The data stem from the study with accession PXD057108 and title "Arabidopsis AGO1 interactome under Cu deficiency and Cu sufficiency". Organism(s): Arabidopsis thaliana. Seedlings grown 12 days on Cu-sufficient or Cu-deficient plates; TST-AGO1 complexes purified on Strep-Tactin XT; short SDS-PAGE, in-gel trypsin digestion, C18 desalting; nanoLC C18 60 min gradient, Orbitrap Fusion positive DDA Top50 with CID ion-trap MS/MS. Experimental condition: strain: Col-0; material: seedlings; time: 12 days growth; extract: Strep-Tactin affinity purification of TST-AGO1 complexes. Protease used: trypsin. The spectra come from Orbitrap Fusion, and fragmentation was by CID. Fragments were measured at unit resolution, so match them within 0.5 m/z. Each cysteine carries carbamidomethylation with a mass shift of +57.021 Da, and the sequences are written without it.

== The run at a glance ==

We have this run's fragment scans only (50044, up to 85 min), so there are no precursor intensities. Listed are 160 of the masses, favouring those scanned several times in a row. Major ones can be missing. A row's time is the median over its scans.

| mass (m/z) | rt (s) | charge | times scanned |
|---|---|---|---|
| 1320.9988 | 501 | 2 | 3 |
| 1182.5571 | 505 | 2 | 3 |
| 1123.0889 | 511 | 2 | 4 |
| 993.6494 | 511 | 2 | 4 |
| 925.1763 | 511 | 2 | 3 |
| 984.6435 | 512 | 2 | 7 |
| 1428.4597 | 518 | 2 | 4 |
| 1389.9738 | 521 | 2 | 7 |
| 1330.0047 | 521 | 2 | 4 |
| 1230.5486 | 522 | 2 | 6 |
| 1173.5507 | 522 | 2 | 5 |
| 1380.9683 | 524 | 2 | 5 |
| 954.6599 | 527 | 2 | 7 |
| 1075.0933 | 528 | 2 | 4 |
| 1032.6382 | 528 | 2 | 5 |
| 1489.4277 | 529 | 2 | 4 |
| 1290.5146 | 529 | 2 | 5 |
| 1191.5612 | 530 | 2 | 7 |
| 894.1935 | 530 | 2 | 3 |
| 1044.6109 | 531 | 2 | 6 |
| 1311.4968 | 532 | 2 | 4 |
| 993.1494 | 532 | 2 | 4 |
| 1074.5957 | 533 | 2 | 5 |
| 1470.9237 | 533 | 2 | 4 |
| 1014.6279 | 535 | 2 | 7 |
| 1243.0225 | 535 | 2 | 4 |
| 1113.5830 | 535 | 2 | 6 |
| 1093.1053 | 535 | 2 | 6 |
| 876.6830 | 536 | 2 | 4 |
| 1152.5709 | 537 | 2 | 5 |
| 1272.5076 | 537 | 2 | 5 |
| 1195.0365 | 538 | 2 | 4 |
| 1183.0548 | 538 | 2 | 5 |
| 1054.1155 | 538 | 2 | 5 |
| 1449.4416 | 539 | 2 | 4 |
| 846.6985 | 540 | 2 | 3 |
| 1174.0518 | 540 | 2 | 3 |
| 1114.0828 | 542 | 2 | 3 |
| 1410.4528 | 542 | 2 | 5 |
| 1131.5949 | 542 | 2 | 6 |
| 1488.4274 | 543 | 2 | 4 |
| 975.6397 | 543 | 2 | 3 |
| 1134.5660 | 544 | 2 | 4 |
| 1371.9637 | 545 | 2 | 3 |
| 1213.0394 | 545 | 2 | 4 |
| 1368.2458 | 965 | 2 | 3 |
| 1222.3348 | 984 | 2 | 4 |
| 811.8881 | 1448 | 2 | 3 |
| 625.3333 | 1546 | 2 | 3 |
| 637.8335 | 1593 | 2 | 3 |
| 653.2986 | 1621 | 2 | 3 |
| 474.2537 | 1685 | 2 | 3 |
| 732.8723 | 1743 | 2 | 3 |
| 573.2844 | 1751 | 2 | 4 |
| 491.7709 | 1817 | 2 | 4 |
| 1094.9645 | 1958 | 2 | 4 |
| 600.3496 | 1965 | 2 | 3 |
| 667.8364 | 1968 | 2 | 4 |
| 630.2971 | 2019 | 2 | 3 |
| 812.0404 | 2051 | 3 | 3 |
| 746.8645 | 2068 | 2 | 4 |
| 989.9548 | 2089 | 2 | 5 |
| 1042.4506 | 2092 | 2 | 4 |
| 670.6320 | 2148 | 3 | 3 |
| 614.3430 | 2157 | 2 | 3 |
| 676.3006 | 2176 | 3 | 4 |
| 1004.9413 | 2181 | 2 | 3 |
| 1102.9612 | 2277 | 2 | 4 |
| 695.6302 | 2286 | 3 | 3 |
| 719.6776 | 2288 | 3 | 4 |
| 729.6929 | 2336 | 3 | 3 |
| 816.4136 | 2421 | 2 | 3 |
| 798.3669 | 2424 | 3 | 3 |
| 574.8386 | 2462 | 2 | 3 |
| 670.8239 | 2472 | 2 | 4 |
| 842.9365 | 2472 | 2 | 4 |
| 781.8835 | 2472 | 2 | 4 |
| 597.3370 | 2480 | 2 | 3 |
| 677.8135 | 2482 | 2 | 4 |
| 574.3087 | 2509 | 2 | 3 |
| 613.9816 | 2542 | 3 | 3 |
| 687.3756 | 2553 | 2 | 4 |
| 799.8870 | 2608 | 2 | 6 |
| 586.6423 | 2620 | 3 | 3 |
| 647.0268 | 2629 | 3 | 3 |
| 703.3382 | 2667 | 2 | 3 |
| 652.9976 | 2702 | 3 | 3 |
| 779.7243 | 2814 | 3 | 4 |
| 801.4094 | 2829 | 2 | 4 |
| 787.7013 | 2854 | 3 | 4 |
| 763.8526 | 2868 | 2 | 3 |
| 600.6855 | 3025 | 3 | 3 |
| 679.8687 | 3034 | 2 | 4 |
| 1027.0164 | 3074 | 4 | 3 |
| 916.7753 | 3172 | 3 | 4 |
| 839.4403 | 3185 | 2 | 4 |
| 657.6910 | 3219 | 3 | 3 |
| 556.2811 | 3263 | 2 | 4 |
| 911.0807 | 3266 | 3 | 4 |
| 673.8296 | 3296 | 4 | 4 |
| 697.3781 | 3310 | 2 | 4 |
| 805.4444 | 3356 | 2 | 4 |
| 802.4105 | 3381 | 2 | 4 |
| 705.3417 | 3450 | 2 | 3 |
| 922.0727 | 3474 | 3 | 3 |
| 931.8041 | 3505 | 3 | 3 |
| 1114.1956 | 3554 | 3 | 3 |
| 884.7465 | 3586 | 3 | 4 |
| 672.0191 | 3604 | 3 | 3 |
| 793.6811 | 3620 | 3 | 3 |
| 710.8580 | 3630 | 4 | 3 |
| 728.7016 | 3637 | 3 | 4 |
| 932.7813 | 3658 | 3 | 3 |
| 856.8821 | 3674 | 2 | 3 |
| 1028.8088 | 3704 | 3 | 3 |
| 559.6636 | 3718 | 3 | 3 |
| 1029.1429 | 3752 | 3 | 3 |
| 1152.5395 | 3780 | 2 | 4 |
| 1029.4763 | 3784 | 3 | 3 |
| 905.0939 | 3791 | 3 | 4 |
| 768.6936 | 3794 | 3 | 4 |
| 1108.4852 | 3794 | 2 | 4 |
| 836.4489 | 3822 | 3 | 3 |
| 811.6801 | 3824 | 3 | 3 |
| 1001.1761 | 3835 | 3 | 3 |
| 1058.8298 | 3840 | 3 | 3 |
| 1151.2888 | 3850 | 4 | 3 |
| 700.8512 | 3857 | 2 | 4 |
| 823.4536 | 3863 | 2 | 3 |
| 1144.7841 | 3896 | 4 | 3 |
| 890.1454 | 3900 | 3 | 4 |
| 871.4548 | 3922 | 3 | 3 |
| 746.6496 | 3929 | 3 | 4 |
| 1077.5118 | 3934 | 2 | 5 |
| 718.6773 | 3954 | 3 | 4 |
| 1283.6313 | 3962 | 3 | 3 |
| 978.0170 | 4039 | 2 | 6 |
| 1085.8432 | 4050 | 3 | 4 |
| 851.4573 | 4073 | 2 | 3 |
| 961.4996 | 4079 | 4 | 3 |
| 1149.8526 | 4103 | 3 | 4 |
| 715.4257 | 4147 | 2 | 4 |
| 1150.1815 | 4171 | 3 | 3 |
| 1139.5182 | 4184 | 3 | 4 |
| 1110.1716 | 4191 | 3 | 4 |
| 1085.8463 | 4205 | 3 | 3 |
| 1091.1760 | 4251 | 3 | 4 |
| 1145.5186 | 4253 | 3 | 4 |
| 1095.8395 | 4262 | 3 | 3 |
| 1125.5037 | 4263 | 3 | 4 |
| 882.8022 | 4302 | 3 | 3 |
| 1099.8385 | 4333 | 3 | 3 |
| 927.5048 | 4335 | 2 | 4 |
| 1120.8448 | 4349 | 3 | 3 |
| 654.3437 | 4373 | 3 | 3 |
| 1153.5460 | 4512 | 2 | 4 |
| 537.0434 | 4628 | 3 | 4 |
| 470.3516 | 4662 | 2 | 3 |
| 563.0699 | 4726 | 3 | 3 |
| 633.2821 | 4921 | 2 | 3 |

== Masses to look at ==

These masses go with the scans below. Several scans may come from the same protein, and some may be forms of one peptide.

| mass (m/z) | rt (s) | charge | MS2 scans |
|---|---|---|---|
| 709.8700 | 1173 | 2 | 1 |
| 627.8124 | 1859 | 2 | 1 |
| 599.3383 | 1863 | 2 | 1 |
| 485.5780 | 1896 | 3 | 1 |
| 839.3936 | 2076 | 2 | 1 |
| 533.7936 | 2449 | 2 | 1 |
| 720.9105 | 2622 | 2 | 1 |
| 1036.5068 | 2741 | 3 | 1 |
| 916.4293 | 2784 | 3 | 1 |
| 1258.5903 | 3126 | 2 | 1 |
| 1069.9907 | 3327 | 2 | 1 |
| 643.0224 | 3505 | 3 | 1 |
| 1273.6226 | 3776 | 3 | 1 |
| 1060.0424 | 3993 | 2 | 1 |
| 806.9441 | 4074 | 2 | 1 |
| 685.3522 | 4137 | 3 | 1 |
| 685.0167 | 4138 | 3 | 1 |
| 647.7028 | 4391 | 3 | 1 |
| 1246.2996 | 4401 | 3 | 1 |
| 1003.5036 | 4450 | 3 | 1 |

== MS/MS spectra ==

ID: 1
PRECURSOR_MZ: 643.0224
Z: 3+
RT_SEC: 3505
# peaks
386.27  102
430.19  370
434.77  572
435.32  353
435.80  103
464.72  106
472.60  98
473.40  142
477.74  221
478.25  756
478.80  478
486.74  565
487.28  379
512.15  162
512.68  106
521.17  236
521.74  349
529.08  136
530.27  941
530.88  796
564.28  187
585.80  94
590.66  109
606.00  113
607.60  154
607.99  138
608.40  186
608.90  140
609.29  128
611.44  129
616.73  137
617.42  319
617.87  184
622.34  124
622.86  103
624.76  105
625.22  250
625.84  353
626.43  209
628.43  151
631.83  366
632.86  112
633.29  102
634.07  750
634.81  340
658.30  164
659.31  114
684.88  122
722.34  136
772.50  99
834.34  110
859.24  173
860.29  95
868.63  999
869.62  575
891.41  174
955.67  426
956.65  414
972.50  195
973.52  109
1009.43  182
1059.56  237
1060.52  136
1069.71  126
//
Proposed peptide: TGRESQEALSPLVDLALK
Assignment confidence: 99%
Other possibilities: none
From: Probable phosphoglucomutase, cytoplasmic 1 (At1g23190, O49299)
Marked peaks: 868.63 (y8), 955.67 (y9), 478.25 (y9++), 634.81 (y12++), 430.19 (b8++), 972.50 (b9), 486.74 (b9++), 1059.56 (b10), 530.27 (b10++), 684.88 (b13++), 869.62 (y8 M+1), 973.52 (b9 M+1), 1060.52 (b10 M+1)

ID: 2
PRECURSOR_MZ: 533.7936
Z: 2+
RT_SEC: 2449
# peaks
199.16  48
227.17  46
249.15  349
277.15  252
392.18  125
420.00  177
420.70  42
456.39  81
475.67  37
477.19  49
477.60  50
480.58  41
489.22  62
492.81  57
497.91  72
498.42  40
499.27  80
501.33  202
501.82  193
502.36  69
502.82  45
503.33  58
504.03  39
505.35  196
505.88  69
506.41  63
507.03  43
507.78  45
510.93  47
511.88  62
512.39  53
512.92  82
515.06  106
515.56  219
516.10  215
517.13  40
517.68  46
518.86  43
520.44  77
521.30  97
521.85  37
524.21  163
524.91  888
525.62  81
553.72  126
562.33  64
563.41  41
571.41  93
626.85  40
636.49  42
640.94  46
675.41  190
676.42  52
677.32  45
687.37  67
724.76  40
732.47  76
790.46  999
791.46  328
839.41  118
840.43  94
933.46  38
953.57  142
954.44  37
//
Proposed peptide: IYDGITSAVK
Assignment confidence: 60%
Other possibilities: none
From: Long chain acyl-CoA synthetase 7, peroxisomal (LACS7, Q8LKS5), if the peptide is right
Marked peaks: 505.35 (y5), 675.41 (y7), 790.46 (y8), 953.57 (y9), 277.15 (b2), 392.18 (b3), 562.33 (b5), 732.47 (b7-H2O), 249.15 (a2), 524.91 (prec-H2O++), 676.42 (y7 M+1), 791.46 (y8 M+1), 954.44 (y9 M+1)

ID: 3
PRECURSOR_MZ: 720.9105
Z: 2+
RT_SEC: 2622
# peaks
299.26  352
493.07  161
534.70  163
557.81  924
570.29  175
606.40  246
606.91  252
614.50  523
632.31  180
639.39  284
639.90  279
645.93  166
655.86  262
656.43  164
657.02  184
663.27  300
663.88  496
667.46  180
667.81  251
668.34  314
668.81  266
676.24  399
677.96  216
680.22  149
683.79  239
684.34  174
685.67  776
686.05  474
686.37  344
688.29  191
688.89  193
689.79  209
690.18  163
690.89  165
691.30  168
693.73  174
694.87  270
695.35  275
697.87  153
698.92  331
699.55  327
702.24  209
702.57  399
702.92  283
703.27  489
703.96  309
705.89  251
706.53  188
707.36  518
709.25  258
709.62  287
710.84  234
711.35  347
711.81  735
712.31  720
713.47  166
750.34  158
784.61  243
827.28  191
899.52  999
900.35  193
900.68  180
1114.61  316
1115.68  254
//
Proposed peptide: YYSKDAVQIIIK
Assignment confidence: 99%
Other possibilities: none
From: Probable phosphoglucomutase, cytoplasmic 1 (At1g23190, O49299)
Marked peaks: 614.50 (y5), 784.61 (y7), 899.52 (y8), 1114.61 (y10), 557.81 (y10++), 827.28 (b7), 299.26 (a2), 639.39 (b5-H2O or y11++), 711.81 (prec-H2O++), 900.35 (y8 M+1), 1115.68 (y10 M+1)

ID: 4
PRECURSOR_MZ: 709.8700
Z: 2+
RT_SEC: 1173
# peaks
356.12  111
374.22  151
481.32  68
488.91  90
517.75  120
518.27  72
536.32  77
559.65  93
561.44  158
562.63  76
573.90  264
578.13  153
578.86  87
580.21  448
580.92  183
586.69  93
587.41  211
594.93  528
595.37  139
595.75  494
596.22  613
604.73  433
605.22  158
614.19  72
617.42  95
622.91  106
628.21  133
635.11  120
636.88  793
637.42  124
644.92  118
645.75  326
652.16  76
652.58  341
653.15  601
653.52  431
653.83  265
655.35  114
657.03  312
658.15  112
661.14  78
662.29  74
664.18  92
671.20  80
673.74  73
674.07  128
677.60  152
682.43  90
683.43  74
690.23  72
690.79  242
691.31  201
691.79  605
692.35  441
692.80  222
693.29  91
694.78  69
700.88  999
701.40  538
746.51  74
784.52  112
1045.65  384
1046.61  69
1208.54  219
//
Proposed peptide: LPSSCKEKDQVK
Assignment confidence: 99%
Other possibilities: none
From: Putative acetyl-CoA carboxylase biotin-containing subunit (BLP2, Q8GRT9)
Marked peaks: 374.22 (y3), 617.42 (y5), 746.51 (y6), 517.75 (y8++), 561.44 (y9++), 1208.54 (y10), 604.73 (y10++), 653.52 (y11++), 1045.65 (b9), 587.41 (b10++), 636.88 (b11++), 356.12 (y3-H2O), 655.35 (b6-H2O), 700.88 (prec-H2O++), 1046.61 (b9 M+1)

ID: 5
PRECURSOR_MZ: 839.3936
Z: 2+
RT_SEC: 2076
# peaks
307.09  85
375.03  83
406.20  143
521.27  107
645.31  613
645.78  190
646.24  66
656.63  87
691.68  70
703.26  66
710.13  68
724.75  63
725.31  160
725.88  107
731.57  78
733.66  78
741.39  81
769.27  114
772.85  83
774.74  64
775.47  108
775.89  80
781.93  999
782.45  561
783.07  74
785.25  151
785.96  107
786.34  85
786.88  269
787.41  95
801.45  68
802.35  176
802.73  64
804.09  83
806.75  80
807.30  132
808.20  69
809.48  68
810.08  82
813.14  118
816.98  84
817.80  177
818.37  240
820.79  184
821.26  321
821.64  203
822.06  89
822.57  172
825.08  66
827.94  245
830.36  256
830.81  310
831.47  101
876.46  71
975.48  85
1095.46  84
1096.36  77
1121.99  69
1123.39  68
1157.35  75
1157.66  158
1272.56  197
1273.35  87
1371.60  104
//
Proposed peptide: DTGDTRETPAIDVCK
Assignment confidence: 99%
Other possibilities: none
From: UDP-glucose 6-dehydrogenase 2 (UGD2, Q9LIA8) (or a close relative)
Marked peaks: 307.09 (y2), 406.20 (y3), 521.27 (y4), 802.35 (y7), 645.31 (y11++), 731.57 (y13++), 781.93 (y14++), 775.47 (b7), 876.46 (b8), 1157.66 (b11), 1272.56 (b12), 1371.60 (b13), 830.81 (prec-H2O++)

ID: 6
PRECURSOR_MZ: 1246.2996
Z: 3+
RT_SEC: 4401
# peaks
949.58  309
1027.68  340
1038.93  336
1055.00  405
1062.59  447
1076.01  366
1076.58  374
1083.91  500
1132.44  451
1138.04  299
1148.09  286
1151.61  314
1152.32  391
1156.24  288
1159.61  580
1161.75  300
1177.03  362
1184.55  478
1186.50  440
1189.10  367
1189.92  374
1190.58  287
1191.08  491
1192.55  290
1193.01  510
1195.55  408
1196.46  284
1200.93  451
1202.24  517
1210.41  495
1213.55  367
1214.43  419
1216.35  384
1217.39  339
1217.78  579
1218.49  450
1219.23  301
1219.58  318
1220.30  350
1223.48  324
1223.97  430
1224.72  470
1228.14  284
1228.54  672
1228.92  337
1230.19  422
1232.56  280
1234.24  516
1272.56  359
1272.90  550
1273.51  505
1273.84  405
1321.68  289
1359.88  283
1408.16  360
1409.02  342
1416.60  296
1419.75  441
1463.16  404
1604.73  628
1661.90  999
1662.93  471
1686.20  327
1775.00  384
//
Proposed peptide: EKDQVKEGQILCYIEQLGGQFPIESDVTGEVVK isolated at M+1
Assignment confidence: 60%
Other possibilities: none
From: Putative acetyl-CoA carboxylase biotin-containing subunit (BLP2, Q8GRT9), if the peptide is right
Marked peaks: 1062.59 (y10), 1272.56 (y12), 1419.75 (y13), 1604.73 (y15), 1661.90 (y16), 1775.00 (y17), 1232.56 (b21++), 1662.93 (y16 M+1)

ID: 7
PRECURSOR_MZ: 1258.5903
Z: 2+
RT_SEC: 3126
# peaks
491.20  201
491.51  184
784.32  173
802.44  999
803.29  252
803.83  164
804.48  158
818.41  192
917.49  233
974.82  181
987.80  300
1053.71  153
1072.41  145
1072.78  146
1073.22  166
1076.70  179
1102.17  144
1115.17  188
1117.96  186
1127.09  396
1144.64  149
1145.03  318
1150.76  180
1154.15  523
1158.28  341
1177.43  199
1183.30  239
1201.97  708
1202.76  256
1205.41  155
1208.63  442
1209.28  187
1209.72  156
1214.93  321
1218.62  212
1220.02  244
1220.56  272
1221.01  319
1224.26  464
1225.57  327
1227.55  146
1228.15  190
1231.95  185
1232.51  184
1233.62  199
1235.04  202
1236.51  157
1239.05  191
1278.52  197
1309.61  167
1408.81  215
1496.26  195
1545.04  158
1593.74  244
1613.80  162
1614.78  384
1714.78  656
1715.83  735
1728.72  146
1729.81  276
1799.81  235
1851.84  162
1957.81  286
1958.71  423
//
Proposed peptide: SDVASVASADEFEYKDPVDGSISK
Assignment confidence: 90%
Other possibilities: none
From: Probable phosphoglucomutase, cytoplasmic 1 (At1g23190, O49299)
Marked peaks: 491.20 (y5), 802.44 (y8), 917.49 (y9), 1208.63 (y11), 1613.80 (y14), 1728.72 (y15), 1799.81 (y16), 1957.81 (y18), 1072.78 (y20++), 1214.93 (y23++), 1714.78 (b16), 803.29 (y8 M+1), 1715.83 (b16 M+1), 1958.71 (y18 M+1)

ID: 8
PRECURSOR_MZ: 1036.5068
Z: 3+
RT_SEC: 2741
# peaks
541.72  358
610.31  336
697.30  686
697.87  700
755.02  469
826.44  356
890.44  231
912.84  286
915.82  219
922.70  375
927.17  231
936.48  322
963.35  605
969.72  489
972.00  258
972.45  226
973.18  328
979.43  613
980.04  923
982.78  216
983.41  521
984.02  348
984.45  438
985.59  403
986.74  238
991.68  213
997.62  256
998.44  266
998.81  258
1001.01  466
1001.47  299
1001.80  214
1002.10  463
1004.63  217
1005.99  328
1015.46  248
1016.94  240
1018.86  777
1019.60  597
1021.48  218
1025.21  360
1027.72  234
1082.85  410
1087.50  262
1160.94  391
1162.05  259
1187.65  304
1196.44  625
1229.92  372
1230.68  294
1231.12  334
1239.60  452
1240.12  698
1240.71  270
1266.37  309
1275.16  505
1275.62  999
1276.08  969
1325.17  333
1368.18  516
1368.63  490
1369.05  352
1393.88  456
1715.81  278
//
Against scan 7, the neutral mass is about 591.33 Da heavier. Moved by the same mass, divided by the ion's charge: scan 7's y5 to 1082.85 (y10 here), y8 to 1393.88 (y13 here), y20++ to 1368.18 (y25++ here).
Proposed peptide: SDVASVASADEFEYKDPVDGSISKHQGIR
Assignment confidence: 90%
Other possibilities: none
From: Probable phosphoglucomutase, cytoplasmic 1 (At1g23190, O49299)
Marked peaks: 610.31 (y5), 1082.85 (y10), 1393.88 (y13), 755.02 (y14++), 1160.94 (y20++), 1196.44 (y21++), 1239.60 (y22++), 1275.16 (y23++), 1368.18 (y25++), 912.84 (y25+++), 936.48 (y26+++), 1004.63 (b19-H2O++)

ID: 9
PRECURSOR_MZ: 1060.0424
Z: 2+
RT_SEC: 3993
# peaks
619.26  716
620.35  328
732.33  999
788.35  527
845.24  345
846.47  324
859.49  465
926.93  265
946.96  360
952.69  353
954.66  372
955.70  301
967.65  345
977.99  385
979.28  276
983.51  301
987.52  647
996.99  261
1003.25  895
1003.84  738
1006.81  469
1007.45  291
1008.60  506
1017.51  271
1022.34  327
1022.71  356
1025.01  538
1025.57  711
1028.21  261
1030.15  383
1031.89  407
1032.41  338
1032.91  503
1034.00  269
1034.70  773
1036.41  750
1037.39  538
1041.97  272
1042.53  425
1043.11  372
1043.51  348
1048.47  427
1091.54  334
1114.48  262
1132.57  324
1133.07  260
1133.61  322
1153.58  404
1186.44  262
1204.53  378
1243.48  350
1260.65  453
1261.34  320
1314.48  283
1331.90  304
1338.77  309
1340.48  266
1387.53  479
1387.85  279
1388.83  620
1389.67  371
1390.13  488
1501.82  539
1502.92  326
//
Proposed peptide: IFVEELGAQESALLNCTPK
Assignment confidence: 99%
Other possibilities: none
From: Probable phosphoglucomutase, cytoplasmic 1 (At1g23190, O49299)
Marked peaks: 619.26 (y5), 732.33 (y6), 1132.57 (y10), 1260.65 (y11), 1388.83 (y13), 1501.82 (y14), 788.35 (b7), 859.49 (b8), 987.52 (b9), 1387.85 (b13), 1114.48 (y10-H2O), 620.35 (y5 M+1), 1389.67 (y13 M+1), 1502.92 (y14 M+1)

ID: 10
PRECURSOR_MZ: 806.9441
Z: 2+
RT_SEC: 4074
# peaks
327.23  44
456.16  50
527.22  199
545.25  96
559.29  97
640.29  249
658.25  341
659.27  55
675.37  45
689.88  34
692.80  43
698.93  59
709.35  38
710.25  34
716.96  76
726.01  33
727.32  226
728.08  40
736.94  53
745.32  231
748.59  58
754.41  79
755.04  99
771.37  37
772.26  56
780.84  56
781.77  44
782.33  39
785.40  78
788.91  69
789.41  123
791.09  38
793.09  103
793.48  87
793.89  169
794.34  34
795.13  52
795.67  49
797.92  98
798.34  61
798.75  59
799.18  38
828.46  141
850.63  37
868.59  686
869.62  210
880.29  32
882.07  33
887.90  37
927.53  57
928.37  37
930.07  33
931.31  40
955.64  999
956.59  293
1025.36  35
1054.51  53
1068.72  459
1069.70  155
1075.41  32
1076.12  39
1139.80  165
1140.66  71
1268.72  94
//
Compared with scan 1, this peptide measures about 314.17 Da lighter. Shared peaks include scan 1's y8 and y9. Moved by the same mass: scan 1's b10 to 745.32 (b7 here).
Proposed peptide: ESQEALSPLVDLALK
Assignment confidence: 99%
Other possibilities: none
From: Probable phosphoglucomutase, cytoplasmic 1 (At1g23190, O49299)
Marked peaks: 559.29 (y5), 868.59 (y8), 955.64 (y9), 1068.72 (y10), 1139.80 (y11), 1268.72 (y12), 698.93 (y13++), 545.25 (b5), 745.32 (b7), 1054.51 (b10), 754.41 (y7-NH3), 850.63 (y8-H2O), 327.23 (b3-H2O), 456.16 (b4-H2O), 527.22 (b5-H2O), 640.29 (b6-H2O), 727.32 (b7-H2O), 927.53 (a9), 658.25 (b6 or y6), 797.92 (prec-H2O++), 869.62 (y8 M+1), 956.59 (y9 M+1), 1069.70 (y10 M+1), 1140.66 (y11 M+1)

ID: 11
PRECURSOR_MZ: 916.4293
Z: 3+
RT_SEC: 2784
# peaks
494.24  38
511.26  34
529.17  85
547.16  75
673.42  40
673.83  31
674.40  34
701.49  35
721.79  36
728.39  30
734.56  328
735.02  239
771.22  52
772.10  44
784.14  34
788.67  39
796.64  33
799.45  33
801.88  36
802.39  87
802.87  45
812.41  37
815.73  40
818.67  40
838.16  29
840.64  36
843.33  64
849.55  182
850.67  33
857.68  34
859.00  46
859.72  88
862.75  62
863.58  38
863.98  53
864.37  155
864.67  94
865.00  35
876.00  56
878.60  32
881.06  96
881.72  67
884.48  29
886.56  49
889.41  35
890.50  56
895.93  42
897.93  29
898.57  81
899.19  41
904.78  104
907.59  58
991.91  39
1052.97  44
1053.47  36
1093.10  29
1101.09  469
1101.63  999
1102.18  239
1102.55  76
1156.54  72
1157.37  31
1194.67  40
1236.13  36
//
Proposed peptide: SDTGGEPPEFGAAADGDADRNMILGKR
Assignment confidence: 90%
Other possibilities: none
From: Probable phosphoglucomutase, cytoplasmic 1 (At1g23190, O49299)
Marked peaks: 802.39 (y15++), 1101.09 (y21++), 734.56 (y21+++), 547.16 (b6), 881.06 (b19++), 529.17 (b6-H2O or y15-H2O+++)

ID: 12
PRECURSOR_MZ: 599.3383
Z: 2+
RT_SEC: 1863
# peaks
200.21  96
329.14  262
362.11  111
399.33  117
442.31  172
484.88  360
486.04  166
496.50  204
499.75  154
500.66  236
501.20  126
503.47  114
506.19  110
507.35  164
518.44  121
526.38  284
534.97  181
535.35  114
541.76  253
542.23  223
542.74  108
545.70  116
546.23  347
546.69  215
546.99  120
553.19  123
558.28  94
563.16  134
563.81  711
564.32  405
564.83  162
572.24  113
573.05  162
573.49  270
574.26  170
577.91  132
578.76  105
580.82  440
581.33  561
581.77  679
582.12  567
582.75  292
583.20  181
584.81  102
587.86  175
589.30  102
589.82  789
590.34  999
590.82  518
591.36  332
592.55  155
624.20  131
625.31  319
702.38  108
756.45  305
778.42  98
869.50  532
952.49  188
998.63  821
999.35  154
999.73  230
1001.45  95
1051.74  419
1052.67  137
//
Proposed peptide: AKELMEHLVK
Assignment confidence: 99%
Other possibilities: none
From: Probable phosphoglucomutase, cytoplasmic 1 (At1g23190, O49299)
Marked peaks: 496.50 (y4), 625.31 (y5), 756.45 (y6), 869.50 (y7), 998.63 (y8), 499.75 (y8++), 563.81 (y9++), 200.21 (b2), 329.14 (b3), 442.31 (b4), 573.49 (b5), 702.38 (b6), 952.49 (b8), 1051.74 (b9), 590.34 (prec-H2O++), 1052.67 (b9 M+1)

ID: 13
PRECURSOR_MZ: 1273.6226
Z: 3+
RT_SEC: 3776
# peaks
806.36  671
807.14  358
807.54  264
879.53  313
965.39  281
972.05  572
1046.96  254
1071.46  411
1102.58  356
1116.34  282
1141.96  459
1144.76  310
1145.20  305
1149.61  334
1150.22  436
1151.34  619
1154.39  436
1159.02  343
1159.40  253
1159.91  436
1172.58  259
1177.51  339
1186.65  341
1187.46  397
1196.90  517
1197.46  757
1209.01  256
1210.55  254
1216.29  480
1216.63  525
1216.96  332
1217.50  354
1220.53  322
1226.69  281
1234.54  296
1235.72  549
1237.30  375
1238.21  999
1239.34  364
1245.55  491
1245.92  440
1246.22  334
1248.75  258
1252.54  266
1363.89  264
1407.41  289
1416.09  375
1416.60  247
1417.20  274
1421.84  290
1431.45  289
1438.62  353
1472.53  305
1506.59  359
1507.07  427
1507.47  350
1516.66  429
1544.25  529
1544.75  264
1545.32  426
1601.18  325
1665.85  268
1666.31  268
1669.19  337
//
Proposed peptide: IFVEELGAQESALLNCTPKEDFGGGHPDPNLTYAK isolated at M+1
Assignment confidence: 60%
Other possibilities: IFVEELGAQESALLN[Deamidated]CTPKEDFGGGHPDPNLTYAK (confidence 25%)
A deamidated peptide is hard to tell from a heavier isotope of the unmodified one.
From: Probable phosphoglucomutase, cytoplasmic 1 (At1g23190, O49299)
Marked peaks for the leading candidate: 806.36 (y7), 972.05 (y18++), 1102.58 (y20++), 1159.91 (y21++), 1216.29 (y22++), 1416.09 (y26++), 1544.25 (y29++), 1601.18 (y30++), 1235.72 (y34+++), 1669.19 (b31++), 1252.54 (y12-NH3), 1407.41 (y26-H2O++)

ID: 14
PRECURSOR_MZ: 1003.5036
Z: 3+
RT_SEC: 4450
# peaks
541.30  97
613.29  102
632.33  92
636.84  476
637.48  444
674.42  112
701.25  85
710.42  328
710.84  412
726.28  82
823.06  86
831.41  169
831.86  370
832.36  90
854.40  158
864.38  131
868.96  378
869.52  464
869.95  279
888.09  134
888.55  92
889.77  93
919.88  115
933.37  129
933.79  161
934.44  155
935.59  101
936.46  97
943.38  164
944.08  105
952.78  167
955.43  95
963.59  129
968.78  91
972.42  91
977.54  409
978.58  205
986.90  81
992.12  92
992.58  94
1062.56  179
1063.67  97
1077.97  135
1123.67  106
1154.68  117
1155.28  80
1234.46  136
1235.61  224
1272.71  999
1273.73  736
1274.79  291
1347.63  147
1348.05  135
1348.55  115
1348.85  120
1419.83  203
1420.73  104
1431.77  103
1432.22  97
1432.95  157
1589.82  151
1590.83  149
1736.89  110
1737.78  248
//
Proposed peptide: EGQILCYIEQLGGQFPIESDVTGEVVK
Assignment confidence: 90%
Other possibilities: none
From: Putative acetyl-CoA carboxylase biotin-containing subunit (BLP2, Q8GRT9)
Marked peaks: 632.33 (y6), 1062.56 (y10), 1272.71 (y12), 636.84 (y12++), 1419.83 (y13), 710.84 (y13++), 831.86 (y16++), 888.09 (y17++), 1154.68 (y21++), 1348.05 (y24++), 541.30 (b5), 864.38 (b7), 977.54 (b8), 1589.82 (b14), 1736.89 (b15), 868.96 (b15++), 978.58 (b8 M+1), 1063.67 (y10 M+1), 1273.73 (y12 M+1), 1420.73 (y13 M+1), 1590.83 (b14 M+1)

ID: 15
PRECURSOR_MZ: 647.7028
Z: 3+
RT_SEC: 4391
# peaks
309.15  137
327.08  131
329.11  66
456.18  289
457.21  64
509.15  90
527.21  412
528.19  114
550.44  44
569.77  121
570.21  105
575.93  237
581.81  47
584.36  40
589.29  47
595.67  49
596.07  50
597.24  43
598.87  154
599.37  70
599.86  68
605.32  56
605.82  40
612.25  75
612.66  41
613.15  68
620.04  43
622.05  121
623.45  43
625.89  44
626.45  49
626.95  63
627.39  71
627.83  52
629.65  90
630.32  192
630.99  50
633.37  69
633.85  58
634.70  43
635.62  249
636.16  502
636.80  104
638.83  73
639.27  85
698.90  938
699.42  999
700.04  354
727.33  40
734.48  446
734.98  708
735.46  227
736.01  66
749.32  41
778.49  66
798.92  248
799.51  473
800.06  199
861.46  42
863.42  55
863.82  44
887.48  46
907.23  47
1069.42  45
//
Proposed peptide: ESQEALSPLVDLALKLSK
Assignment confidence: 90%
Other possibilities: none
From: Probable phosphoglucomutase, cytoplasmic 1 (At1g23190, O49299)
Marked peaks: 887.48 (y8), 550.44 (y10++), 598.87 (y11++), 699.42 (y13++), 734.48 (y14++), 798.92 (y15++), 575.93 (y16+++), 327.08 (b3-H2O), 456.18 (b4-H2O), 727.33 (b7-H2O), 630.32 (a6)

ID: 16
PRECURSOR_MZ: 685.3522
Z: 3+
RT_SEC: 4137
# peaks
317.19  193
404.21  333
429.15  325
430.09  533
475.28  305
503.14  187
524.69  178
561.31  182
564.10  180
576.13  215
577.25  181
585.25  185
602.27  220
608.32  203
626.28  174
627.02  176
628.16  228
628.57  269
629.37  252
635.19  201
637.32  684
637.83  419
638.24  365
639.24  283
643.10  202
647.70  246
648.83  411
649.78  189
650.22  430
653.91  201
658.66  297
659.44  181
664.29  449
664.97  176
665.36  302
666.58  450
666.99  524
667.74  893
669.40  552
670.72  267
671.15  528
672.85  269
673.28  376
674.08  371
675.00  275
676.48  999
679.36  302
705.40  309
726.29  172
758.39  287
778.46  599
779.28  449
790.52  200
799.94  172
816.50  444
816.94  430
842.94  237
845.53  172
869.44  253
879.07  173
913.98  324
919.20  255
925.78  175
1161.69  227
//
Proposed peptide: AAGFQALVQFTDVETASAAR isolated at M+1
Assignment confidence: 80%
Other possibilities: none
From: Polypyrimidine tract-binding protein homolog 1 (PTB, Q9MAC5), if the peptide is right
Marked peaks: 317.19 (y3), 404.21 (y4), 705.40 (y7), 758.39 (b8), 816.50 (b16-H2O++), 475.28 (y5 or b5), 679.36 (prec-H2O+++)

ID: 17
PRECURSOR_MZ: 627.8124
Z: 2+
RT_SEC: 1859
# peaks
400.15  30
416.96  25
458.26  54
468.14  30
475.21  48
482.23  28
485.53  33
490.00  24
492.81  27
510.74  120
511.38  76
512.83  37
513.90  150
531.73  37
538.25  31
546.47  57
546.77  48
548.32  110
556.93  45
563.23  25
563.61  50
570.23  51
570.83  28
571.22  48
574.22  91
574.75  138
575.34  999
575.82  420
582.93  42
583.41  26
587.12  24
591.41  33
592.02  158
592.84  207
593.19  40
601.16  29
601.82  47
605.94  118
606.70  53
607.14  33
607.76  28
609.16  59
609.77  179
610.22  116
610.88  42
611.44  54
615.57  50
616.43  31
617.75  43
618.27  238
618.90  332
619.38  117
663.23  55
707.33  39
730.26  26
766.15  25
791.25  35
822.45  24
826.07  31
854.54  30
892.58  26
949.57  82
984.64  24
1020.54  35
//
Proposed peptide: YAAGTKDMLER
Assignment confidence: 99%
Other possibilities: none
From: Formate dehydrogenase, chloroplastic/mitochondrial (FDH1, Q9S7E4)
Marked peaks: 548.32 (y4), 663.23 (y5), 892.58 (y7), 949.57 (y8), 1020.54 (y9), 510.74 (y9++), 707.33 (b7), 400.15 (y3-NH3), 574.22 (b6-H2O), 575.34 (b6-NH3), 618.90 (prec-H2O++)

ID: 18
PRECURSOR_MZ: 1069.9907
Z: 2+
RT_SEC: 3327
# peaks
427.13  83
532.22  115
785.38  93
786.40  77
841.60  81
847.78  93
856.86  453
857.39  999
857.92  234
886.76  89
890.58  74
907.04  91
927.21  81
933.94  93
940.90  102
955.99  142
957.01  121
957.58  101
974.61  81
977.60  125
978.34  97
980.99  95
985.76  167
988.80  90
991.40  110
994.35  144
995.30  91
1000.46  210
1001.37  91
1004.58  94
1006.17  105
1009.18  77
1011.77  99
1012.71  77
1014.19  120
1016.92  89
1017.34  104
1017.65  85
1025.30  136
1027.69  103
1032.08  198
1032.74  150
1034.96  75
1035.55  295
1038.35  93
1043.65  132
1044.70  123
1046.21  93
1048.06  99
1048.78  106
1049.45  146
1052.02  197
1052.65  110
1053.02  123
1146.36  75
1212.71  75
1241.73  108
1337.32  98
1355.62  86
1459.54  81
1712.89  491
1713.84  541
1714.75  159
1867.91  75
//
Proposed peptide: LVDVPEMNYTSDDQPYPR
Assignment confidence: 90%
Other possibilities: none
From: Long chain acyl-CoA synthetase 7, peroxisomal (LACS7, Q8LKS5)
Marked peaks: 532.22 (y4), 890.58 (y7), 977.60 (y8), 1241.73 (y10), 1355.62 (y11), 1712.89 (y14), 856.86 (y14++), 1867.91 (b16), 1043.65 (b9-H2O), 1713.84 (y14 M+1)

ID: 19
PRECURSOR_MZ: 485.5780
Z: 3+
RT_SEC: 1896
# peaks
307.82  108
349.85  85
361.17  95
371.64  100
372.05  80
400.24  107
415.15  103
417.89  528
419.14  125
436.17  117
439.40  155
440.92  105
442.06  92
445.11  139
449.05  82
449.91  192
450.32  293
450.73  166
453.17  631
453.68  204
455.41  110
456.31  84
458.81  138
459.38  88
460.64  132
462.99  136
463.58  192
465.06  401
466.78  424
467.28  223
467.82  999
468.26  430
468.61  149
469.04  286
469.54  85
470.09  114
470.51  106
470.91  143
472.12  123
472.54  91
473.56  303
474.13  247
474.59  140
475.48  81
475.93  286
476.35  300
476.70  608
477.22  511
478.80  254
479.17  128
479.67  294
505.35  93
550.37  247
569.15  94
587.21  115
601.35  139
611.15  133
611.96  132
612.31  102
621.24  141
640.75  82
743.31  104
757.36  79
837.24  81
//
Proposed peptide: CHGVPVALASNSSR
Assignment confidence: 90%
Other possibilities: none
From: Bifunctional riboflavin kinase/FMN phosphatase (FHY, Q84MD8)
Marked peaks: 550.37 (y5), 621.24 (y6), 361.17 (b7++), 417.89 (b8++), 436.17 (b4-H2O), 453.17 (b9++ or y9++)

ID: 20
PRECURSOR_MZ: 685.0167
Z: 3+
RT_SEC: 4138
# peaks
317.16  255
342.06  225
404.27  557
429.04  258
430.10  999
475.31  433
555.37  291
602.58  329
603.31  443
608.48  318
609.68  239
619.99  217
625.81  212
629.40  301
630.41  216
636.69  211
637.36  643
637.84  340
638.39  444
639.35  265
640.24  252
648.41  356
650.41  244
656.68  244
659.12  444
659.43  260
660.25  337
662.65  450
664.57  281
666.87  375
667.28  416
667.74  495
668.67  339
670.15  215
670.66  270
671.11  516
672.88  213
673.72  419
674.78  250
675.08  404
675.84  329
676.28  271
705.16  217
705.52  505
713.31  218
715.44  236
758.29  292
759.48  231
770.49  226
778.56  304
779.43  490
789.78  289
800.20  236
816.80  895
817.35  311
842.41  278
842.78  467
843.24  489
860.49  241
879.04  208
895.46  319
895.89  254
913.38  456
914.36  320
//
Proposed peptide: AAGFQALVQFTDVETASAAR
Assignment confidence: 90%
Other possibilities: none
From: Polypyrimidine tract-binding protein homolog 1 (PTB, Q9MAC5)
Marked peaks: 317.16 (y3), 404.27 (y4), 705.52 (y7), 648.41 (y12++), 659.43 (b7), 625.81 (b12++), 675.08 (b13++), 475.31 (y5 or b5)

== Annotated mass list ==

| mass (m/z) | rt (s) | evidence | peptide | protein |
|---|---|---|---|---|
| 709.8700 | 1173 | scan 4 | LPSSCKEKDQVK | BLP2 |
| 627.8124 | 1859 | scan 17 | YAAGTKDMLER | FDH1 |
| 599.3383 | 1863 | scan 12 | AKELMEHLVK | At1g23190 |
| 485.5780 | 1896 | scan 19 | CHGVPVALASNSSR | FHY |
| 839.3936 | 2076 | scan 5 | DTGDTRETPAIDVCK | UGD2 (or a close relative) |
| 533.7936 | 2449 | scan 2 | IYDGITSAVK (uncertain) | LACS7, if the peptide is right |
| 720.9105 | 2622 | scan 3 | YYSKDAVQIIIK | At1g23190 |
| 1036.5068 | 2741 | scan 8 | SDVASVASADEFEYKDPVDGSISKHQGIR | At1g23190 |
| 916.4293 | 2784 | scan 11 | SDTGGEPPEFGAAADGDADRNMILGKR | At1g23190 |
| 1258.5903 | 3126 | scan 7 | SDVASVASADEFEYKDPVDGSISK | At1g23190 |
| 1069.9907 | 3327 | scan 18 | LVDVPEMNYTSDDQPYPR | LACS7 |
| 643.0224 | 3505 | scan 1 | TGRESQEALSPLVDLALK | At1g23190 |
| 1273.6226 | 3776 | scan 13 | IFVEELGAQESALLNCTPKEDFGGGHPDPNLTYAK isolated at M+1 (uncertain) | At1g23190 |
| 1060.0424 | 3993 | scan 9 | IFVEELGAQESALLNCTPK | At1g23190 |
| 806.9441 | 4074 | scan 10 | ESQEALSPLVDLALK | At1g23190 |
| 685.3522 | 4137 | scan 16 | AAGFQALVQFTDVETASAAR isolated at M+1 (uncertain) | PTB, if the peptide is right |
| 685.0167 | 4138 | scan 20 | AAGFQALVQFTDVETASAAR | PTB |
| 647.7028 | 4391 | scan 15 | ESQEALSPLVDLALKLSK | At1g23190 |
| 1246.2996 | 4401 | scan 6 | EKDQVKEGQILCYIEQLGGQFPIESDVTGEVVK isolated at M+1 (uncertain) | BLP2, if the peptide is right |
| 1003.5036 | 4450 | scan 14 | EGQILCYIEQLGGQFPIESDVTGEVVK | BLP2 |

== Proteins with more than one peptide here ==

- Scans 1, 3, 7, 8, 9, 10, 11, 12, 13 and 15: 10 peptides of Probable phosphoglucomutase, cytoplasmic 1 (At1g23190, O49299). These scans cover residues 65-76, 240-274, 285-311, 458-467, 484-512 and 549-569 of its 583 residues.
- Scans 4 and 14: 2 peptides of Putative acetyl-CoA carboxylase biotin-containing subunit (BLP2, Q8GRT9). These scans cover residues 196-234 of its 263 residues. Scan 6 may belong here too.